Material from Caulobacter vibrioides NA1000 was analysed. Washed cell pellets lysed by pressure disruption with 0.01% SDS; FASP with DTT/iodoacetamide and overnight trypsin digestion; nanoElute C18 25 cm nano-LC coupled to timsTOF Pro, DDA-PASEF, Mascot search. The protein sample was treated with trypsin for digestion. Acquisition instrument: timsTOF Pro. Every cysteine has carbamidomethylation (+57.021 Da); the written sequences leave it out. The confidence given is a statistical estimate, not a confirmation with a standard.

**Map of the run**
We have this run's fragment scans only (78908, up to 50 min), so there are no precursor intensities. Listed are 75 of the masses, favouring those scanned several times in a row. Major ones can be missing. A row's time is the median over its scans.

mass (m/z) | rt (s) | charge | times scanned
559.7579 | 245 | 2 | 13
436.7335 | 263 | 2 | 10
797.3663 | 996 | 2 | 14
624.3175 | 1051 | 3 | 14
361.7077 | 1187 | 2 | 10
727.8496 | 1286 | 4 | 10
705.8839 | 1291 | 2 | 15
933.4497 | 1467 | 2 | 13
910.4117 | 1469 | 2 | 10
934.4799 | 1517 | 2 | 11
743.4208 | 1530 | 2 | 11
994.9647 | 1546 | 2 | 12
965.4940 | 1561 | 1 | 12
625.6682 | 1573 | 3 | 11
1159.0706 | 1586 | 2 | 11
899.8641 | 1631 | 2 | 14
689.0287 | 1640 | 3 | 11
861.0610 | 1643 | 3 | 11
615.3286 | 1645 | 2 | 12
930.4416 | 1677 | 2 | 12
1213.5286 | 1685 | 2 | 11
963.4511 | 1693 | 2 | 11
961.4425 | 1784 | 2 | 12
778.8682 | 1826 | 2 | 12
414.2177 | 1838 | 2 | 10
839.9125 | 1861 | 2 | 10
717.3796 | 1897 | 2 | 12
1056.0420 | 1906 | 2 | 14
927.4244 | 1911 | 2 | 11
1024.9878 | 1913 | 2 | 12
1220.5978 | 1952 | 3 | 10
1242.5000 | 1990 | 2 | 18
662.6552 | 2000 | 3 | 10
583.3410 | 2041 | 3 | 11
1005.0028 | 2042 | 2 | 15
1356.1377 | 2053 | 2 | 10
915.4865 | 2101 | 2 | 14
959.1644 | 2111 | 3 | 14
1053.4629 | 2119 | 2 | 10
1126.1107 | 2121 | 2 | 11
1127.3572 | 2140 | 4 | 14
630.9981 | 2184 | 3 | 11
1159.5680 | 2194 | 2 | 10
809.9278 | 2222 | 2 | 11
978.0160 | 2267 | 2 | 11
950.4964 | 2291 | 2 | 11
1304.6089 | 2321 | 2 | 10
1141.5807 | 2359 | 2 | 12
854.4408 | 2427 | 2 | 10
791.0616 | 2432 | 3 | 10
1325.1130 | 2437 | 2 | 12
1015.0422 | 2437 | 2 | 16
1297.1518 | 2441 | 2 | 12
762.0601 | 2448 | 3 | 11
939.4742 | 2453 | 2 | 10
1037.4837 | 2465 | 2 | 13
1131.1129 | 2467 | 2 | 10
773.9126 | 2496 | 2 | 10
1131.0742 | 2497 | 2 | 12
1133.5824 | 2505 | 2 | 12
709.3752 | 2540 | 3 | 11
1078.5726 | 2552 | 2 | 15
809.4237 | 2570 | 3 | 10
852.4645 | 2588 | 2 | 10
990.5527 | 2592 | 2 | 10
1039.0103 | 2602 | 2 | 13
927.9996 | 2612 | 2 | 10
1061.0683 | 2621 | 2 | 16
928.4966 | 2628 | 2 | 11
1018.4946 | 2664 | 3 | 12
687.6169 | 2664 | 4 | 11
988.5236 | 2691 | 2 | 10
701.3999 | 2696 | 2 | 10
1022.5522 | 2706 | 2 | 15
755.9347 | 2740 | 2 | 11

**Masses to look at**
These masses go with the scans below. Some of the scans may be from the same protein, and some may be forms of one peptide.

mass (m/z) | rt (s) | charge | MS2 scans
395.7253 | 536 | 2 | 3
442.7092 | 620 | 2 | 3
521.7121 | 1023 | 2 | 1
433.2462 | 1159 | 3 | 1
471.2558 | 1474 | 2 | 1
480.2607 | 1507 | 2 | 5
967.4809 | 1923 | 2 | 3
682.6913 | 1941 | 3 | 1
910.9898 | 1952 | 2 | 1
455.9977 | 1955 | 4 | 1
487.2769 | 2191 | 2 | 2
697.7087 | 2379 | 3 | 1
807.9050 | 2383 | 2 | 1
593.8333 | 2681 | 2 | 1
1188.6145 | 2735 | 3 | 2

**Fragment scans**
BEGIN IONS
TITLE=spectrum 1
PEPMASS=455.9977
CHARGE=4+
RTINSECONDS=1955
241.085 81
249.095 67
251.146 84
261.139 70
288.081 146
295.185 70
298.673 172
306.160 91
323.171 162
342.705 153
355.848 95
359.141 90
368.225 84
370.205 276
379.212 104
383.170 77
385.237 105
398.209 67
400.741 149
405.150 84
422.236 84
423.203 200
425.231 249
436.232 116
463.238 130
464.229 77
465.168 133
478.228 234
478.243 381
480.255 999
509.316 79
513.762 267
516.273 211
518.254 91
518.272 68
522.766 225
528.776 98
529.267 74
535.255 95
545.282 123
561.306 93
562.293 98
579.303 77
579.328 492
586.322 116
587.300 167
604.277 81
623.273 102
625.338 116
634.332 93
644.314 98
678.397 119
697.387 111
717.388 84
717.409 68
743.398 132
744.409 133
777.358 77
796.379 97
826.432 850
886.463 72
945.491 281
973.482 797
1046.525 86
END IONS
Explained peaks: 251.146 (b2), 370.205 (b3-H2O), 379.212 (y3), 463.238 (y4-NH3), 478.243 (b9-H2O++), 480.255 (y4), 513.762 (b10-H2O++), 516.273 (b4), 522.766 (b10++), 561.306 (y5-H2O), 562.293 (y5-NH3), 579.328 (y5), 587.300 (b5), 644.314 (b6), 678.397 (y6), 717.388 (y14++), 743.398 (b7), 826.432 (b8-H2O), 945.491 (a9), 973.482 (b9)
Possible peptides: {"HLHQAGVTEAVVVTGFR": 0.99}

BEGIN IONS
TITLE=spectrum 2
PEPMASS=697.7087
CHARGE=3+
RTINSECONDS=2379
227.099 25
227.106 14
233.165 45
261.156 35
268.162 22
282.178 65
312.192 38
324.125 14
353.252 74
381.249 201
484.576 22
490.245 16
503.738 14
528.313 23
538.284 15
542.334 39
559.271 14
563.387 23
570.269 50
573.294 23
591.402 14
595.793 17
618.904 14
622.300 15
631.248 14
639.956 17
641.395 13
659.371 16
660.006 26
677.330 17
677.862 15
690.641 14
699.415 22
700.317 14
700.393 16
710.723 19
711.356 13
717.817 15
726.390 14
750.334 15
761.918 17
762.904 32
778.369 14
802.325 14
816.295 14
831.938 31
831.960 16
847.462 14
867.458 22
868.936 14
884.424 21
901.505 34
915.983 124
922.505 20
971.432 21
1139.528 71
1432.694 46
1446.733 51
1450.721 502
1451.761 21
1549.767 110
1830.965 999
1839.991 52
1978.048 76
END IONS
Explained peaks: 233.165 (a2), 261.156 (b2), 282.178 (int(PAL)), 312.192 (int(PIT)), 381.249 (int(PALV)), 538.284 (int(PITPE)), 542.334 (b5), 570.269 (y10++), 641.395 (b6), 677.330 (y12++), 831.938 (y15++), 867.458 (y16++), 915.983 (b17++), 1139.528 (y10), 1432.694 (y13-H2O), 1450.721 (y13), 1549.767 (y14), 1830.965 (b17), 1978.048 (y18)
Possible peptides: {"IFPALVPITPEHASVEENK": 0.99}

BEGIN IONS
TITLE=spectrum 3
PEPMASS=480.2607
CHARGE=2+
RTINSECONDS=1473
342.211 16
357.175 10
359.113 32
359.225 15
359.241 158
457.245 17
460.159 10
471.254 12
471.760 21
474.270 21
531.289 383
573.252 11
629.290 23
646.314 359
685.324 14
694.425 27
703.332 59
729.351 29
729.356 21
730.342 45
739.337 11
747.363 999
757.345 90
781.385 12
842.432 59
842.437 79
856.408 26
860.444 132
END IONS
Explained peaks: 342.211 (y3-NH3), 357.175 (int(GDAL)), 359.241 (y3), 457.245 (y4-NH3), 471.254 (prec-H2O++), 474.270 (y4), 531.289 (y5), 629.290 (y6-NH3), 646.314 (y6), 729.351 (y7-H2O), 730.342 (y7-NH3), 747.363 (y7), 842.437 (y8-H2O), 860.444 (y8)
Possible peptides: {"VLTDGDALR": 0.99}

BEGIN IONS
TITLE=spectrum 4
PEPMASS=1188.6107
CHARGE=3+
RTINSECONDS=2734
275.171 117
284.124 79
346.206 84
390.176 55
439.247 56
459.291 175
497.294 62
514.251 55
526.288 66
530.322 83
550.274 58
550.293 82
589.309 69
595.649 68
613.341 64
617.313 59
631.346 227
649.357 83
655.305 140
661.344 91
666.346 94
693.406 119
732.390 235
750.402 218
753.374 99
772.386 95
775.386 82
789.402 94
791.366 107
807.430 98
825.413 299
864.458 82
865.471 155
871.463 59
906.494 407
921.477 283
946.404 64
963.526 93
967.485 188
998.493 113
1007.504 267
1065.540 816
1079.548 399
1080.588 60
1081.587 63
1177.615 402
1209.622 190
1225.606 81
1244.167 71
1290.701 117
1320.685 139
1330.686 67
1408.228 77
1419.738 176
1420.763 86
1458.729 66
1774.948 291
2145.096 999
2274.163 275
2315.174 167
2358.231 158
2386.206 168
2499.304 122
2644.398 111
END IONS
Explained peaks: 275.171 (y3), 284.124 (int(EPG)), 346.206 (y4), 459.291 (y5), 530.322 (y6), 550.293 (b5), 631.346 (b6-H2O), 649.357 (b6), 693.406 (y7), 732.390 (b7-H2O), 750.402 (b7), 789.402 (b8-H2O), 807.430 (b8), 864.458 (y9), 906.494 (b9), 921.477 (y10), 963.526 (b10), 1065.540 (y12), 1177.615 (b12), 1290.701 (b13), 1320.685 (y15), 1419.738 (b14), 1774.948 (y21), 2145.096 (b23), 2274.163 (y26), 2315.174 (b25), 2358.231 (a26), 2386.206 (b26), 2499.304 (b27)
Possible peptides: {"TAIYTVTGVGDVLEPGESLGGGAVAAIGSGGNYALAAGK": 0.99}

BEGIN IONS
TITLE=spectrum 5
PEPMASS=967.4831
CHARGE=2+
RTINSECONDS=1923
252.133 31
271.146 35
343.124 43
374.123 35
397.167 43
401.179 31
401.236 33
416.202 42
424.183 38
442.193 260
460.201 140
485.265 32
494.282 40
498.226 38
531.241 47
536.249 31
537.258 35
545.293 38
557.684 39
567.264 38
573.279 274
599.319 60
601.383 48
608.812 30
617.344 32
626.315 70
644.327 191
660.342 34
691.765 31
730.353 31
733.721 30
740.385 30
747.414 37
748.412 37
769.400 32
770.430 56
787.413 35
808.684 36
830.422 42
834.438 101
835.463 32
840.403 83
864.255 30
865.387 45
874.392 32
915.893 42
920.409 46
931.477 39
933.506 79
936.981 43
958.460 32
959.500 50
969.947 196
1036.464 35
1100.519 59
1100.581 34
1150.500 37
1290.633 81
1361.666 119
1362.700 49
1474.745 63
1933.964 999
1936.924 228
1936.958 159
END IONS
Explained peaks: 343.124 (b4-H2O), 401.236 (int(STVI)), 442.193 (b5-H2O), 460.201 (b5), 545.293 (a6), 573.279 (b6), 626.315 (b7-H2O), 644.327 (b7), 747.414 (y7), 787.413 (y16++), 834.438 (y8), 933.506 (y9), 958.460 (prec-H2O++), 1100.519 (b12), 1100.581 (y11-H2O), 1290.633 (y13), 1361.666 (y14), 1474.745 (y15)
Possible peptides: {"N[Deamidated]GSTVIAGDGQVSM[Oxidation]GPTVVK": 0.90}

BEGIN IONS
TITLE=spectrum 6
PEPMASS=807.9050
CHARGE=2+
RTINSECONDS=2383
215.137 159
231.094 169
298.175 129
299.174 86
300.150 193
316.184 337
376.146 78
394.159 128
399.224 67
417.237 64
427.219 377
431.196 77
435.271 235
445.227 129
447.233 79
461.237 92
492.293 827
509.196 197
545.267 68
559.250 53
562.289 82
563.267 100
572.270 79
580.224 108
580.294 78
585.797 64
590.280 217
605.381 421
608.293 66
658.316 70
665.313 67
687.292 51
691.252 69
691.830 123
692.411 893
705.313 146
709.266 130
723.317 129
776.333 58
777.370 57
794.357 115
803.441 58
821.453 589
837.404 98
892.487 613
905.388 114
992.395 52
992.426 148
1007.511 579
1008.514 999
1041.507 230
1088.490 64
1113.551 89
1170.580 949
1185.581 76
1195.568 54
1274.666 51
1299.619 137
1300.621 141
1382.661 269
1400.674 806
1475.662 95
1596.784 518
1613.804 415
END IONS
Explained peaks: 215.137 (b2), 298.175 (b3-H2O), 316.184 (b3), 394.159 (int(TEY)), 417.237 (a4), 427.219 (b4-H2O), 435.271 (y3), 445.227 (b4), 492.293 (y4), 580.294 (a5), 585.797 (y10++), 590.280 (b5-H2O), 605.381 (y5), 608.293 (b5), 691.830 (y12-H2O++), 692.411 (y6), 705.313 (b6-H2O), 723.317 (b6), 776.333 (b7-H2O), 794.357 (b7), 803.441 (y7-H2O), 821.453 (y7), 892.487 (y8), 905.388 (b8-H2O), 992.426 (b9-H2O), 1007.511 (y9), 1170.580 (y10), 1299.619 (y11), 1300.621 (y11 isotope), 1382.661 (y12-H2O), 1400.674 (y12)
Possible peptides: {"TITEYDAESIGFLR": 0.99}

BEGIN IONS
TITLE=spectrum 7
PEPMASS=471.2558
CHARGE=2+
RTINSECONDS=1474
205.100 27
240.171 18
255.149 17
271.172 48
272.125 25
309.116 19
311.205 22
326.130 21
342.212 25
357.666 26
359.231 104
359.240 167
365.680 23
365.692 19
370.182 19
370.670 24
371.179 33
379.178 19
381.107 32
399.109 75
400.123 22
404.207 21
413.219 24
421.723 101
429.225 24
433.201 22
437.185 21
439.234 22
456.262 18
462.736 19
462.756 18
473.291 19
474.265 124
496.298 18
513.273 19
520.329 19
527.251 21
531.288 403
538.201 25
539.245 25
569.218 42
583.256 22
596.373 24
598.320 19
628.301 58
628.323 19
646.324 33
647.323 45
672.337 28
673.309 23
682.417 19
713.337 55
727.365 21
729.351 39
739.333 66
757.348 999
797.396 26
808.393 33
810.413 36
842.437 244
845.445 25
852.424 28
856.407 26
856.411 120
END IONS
Compared with scan 3, this peptide measures about 18.01 Da lighter. Recurring here: scan 3's y3, y4 and y5. Shifted by that mass: that scan's y6 to 628.301, y7 to 729.351, y8 to 842.437.
Explained peaks: 342.212 (y3-NH3), 359.240 (y3), 421.723 (y8++), 474.265 (y4), 513.273 (y5-H2O), 531.288 (y5), 628.301 (y6), 729.351 (y7), 842.437 (y8)
Possible peptides: {"VLTD[Dehydrated]GDALR": 0.55, "VLT[Dehydrated]DGDALR": 0.30}

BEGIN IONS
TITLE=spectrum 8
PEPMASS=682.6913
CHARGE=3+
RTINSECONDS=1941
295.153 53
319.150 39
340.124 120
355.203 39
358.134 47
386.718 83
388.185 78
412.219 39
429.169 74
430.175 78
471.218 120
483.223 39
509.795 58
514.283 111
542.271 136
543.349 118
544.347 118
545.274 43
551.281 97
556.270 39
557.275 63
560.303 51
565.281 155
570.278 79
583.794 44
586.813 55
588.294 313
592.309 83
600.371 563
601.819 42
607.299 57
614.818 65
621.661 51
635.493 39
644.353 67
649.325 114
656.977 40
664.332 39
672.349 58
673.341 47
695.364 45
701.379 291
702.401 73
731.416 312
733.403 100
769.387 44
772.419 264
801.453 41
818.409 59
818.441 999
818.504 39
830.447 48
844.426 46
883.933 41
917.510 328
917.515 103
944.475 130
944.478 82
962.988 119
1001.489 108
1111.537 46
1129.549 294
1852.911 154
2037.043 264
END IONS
Explained peaks: 358.134 (int(GDGQ)), 386.718 (b8++), 388.185 (b4), 471.218 (b5-H2O), 514.283 (y10-H2O++), 543.349 (y5), 556.270 (b12-H2O++), 560.303 (a6), 565.281 (b12++), 570.278 (b6-H2O), 588.294 (b6), 600.371 (y6), 614.818 (b13++), 649.325 (b14-H2O++), 664.332 (y14-H2O++), 673.341 (y14++), 701.379 (b7), 731.416 (y7), 772.419 (b8), 818.441 (y8), 917.510 (y9), 944.475 (b10), 1001.489 (b11), 1111.537 (b12-H2O), 1129.549 (b12)
Possible peptides: {"KN[Deamidated]GSTVIAGDGQVSMGPTVVK": 0.95}

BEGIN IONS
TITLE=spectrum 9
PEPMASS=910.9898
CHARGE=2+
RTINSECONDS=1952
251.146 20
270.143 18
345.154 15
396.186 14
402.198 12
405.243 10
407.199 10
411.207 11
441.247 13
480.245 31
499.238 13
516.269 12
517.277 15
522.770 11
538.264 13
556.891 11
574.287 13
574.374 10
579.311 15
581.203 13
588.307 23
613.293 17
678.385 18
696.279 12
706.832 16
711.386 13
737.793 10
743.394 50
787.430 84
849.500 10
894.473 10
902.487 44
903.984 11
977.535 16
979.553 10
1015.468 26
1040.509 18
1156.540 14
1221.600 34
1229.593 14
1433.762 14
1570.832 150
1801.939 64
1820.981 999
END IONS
Same neutral mass as scan 1, at another charge and at about the same time. The peaks in common include scan 1's b2, b4, b7, b10++ and y6.
Explained peaks: 251.146 (b2), 499.238 (b4-NH3), 516.269 (b4), 522.770 (b10++), 678.385 (y6), 743.394 (b7), 902.487 (prec-NH3++), 977.535 (y9), 1433.762 (y14), 1570.832 (y15), 1820.981 (prec)
Possible peptides: {"HLHQAGVTEAVVVTGFR": 0.90}

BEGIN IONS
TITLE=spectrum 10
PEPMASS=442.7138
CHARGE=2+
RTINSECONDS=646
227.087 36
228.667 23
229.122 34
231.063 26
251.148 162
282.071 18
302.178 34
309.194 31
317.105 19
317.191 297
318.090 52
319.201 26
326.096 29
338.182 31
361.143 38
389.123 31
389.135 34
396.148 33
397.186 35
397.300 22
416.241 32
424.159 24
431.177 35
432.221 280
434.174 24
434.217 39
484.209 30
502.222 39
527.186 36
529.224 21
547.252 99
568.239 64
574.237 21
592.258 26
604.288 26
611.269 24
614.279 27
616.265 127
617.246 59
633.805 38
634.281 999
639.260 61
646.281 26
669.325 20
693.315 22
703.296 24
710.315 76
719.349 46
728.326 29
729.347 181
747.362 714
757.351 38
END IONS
Explained peaks: 231.063 (int(DD)), 251.148 (b2), 317.191 (y3), 338.182 (b3), 431.177 (int(LSDD)), 432.221 (y4), 547.252 (y5), 568.239 (b5), 616.265 (y6-H2O), 617.246 (y6-NH3), 634.281 (y6), 710.315 (b7), 729.347 (y7-H2O), 747.362 (y7)
Possible peptides: {"HLSDDAAR": 0.99}

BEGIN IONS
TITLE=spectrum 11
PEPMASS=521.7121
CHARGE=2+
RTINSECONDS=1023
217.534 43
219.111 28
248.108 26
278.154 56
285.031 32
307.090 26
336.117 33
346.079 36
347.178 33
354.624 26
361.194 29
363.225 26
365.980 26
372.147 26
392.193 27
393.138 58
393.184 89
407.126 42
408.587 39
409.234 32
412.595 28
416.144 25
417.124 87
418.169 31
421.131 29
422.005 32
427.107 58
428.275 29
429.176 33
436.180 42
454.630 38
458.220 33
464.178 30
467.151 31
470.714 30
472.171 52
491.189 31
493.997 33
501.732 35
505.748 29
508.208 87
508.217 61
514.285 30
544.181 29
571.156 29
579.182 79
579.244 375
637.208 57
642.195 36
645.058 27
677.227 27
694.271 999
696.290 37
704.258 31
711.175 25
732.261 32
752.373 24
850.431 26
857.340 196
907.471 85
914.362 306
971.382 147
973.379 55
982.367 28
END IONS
Explained peaks: 278.154 (y2), 336.117 (int(GYD)), 393.184 (y3), 417.124 (int(DADD)), 429.176 (y7++), 436.180 (a5), 464.178 (b5), 491.189 (y4-NH3), 508.208 (y4), 579.244 (y5), 694.271 (y6), 857.340 (y7), 914.362 (y8), 971.382 (y9)
Possible peptides: {"AGGYDADDMK": 0.99}

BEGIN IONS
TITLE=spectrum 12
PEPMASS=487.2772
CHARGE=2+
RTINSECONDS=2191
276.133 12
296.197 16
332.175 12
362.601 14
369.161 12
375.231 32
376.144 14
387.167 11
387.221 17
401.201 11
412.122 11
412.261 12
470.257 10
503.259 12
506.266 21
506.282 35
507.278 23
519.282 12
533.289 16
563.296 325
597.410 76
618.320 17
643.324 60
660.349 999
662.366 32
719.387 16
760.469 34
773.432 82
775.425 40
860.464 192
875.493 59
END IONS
Explained peaks: 296.197 (b3-H2O), 375.231 (y3), 387.167 (int(PGMT)), 387.221 (y7++), 563.296 (y5), 643.324 (y6-NH3), 660.349 (y6), 773.432 (y7), 860.464 (y8)
Possible peptides: {"LSLPGMTVR": 0.99}

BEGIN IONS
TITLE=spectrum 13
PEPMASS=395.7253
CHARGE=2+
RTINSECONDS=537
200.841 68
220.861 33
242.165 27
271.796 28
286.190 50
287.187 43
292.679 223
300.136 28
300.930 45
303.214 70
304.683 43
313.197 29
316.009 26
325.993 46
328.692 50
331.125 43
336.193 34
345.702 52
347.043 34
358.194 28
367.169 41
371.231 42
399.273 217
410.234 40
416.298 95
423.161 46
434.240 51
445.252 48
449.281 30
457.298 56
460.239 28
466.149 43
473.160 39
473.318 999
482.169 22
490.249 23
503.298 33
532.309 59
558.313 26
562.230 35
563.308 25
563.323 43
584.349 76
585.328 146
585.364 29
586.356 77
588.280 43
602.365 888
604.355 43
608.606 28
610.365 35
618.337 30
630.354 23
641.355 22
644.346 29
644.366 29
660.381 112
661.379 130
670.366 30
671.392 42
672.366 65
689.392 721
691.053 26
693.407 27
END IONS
Explained peaks: 286.190 (y2-NH3), 292.679 (y5-H2O++), 303.214 (y2), 336.193 (y6-H2O++), 399.273 (y3-NH3), 416.298 (y3), 473.318 (y4), 584.349 (y5-H2O), 602.365 (y5), 672.366 (y6-NH3), 689.392 (y6)
Possible peptides: {"TSEGLKR": 0.99}

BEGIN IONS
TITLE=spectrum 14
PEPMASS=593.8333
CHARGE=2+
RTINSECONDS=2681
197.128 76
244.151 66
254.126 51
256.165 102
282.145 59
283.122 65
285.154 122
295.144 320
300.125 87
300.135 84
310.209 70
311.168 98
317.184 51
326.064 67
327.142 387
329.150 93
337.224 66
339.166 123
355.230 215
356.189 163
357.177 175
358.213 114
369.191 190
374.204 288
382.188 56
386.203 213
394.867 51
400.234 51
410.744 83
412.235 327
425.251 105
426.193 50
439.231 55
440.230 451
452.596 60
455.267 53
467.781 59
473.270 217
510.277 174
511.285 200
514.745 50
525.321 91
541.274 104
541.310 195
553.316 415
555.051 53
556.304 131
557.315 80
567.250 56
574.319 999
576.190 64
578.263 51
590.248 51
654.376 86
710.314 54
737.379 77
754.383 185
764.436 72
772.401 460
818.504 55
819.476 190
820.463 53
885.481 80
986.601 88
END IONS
Explained peaks: no ion series assigned
Possible peptides: no peptide assigned

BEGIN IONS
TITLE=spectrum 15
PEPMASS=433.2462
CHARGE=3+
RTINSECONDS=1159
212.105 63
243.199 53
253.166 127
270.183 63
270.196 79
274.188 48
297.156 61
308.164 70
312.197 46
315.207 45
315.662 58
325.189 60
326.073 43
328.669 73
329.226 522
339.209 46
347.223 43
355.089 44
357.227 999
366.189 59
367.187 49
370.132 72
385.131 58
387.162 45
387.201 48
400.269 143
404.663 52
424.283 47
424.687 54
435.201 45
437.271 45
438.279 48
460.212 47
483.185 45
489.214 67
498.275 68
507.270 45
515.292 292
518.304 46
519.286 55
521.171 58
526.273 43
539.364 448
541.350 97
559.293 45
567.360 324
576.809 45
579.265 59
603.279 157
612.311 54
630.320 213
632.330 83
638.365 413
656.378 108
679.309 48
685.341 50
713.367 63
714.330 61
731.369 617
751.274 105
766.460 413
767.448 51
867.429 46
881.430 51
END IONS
Explained peaks: 253.166 (b2-NH3), 270.196 (b2), 315.662 (y5++), 329.226 (a3), 339.209 (b3-H2O), 357.227 (b3), 366.189 (y6++), 387.162 (int(DDR)), 400.269 (y3), 498.275 (y4-NH3), 515.292 (y4), 539.364 (a5), 567.360 (b5), 612.311 (y5-H2O), 630.320 (y5), 713.367 (y6-H2O), 714.330 (y6-NH3), 731.369 (y6), 881.430 (b8-NH3)
Possible peptides: {"RLSPLTDDRPK": 0.99}

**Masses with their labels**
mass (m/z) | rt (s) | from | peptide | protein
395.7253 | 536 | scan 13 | TSEGLKR | Nucleotidyltransferase family protein (A0A0H3C7D9)
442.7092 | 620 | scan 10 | HLSDDAAR | Tryptophan halogenase superfamily protein (A0A0H3C756)
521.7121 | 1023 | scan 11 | AGGYDADDMK | Nucleotidyltransferase family protein (A0A0H3C7D9)
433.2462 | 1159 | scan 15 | RLSPLTDDRPK | Nucleotidyltransferase family protein (A0A0H3C7D9)
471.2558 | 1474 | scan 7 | VLTD[Dehydrated]GDALR (site uncertain) | Nucleotidyltransferase family protein (A0A0H3C7D9)
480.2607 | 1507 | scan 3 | VLTDGDALR | Nucleotidyltransferase family protein (A0A0H3C7D9)
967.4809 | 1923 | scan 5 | N[Deamidated]GSTVIAGDGQVSM[Oxidation]GPTVVK | hslV
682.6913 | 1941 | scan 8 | KN[Deamidated]GSTVIAGDGQVSMGPTVVK | hslV
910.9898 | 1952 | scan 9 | HLHQAGVTEAVVVTGFR | Nucleotidyltransferase family protein (A0A0H3C7D9)
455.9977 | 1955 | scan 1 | HLHQAGVTEAVVVTGFR | Nucleotidyltransferase family protein (A0A0H3C7D9)
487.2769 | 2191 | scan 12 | LSLPGMTVR | Nucleotidyltransferase family protein (A0A0H3C7D9)
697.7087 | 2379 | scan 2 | IFPALVPITPEHASVEENK | dhmA
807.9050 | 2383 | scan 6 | TITEYDAESIGFLR | Nucleotidyltransferase family protein (A0A0H3C7D9)
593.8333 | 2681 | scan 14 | unlabelled | -
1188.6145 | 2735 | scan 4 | TAIYTVTGVGDVLEPGESLGGGAVAAIGSGGNYALAAGK | hslV

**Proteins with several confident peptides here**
- Scans 1, 3, 6, 7, 9, 11, 12, 13 and 15: 7 peptides of Nucleotidyltransferase family protein (CCNA_01210, A0A0H3C7D9). These scans cover residues 16-26, 43-59, 70-78, 139-157, 162-175 and 194-200 of its 253 residues.
- Scans 4, 5 and 8: 3 peptides of ATP-dependent protease subunit HslV (hslV, Q9A239). These scans cover residues 21-41 and 114-152 of its 188 residues.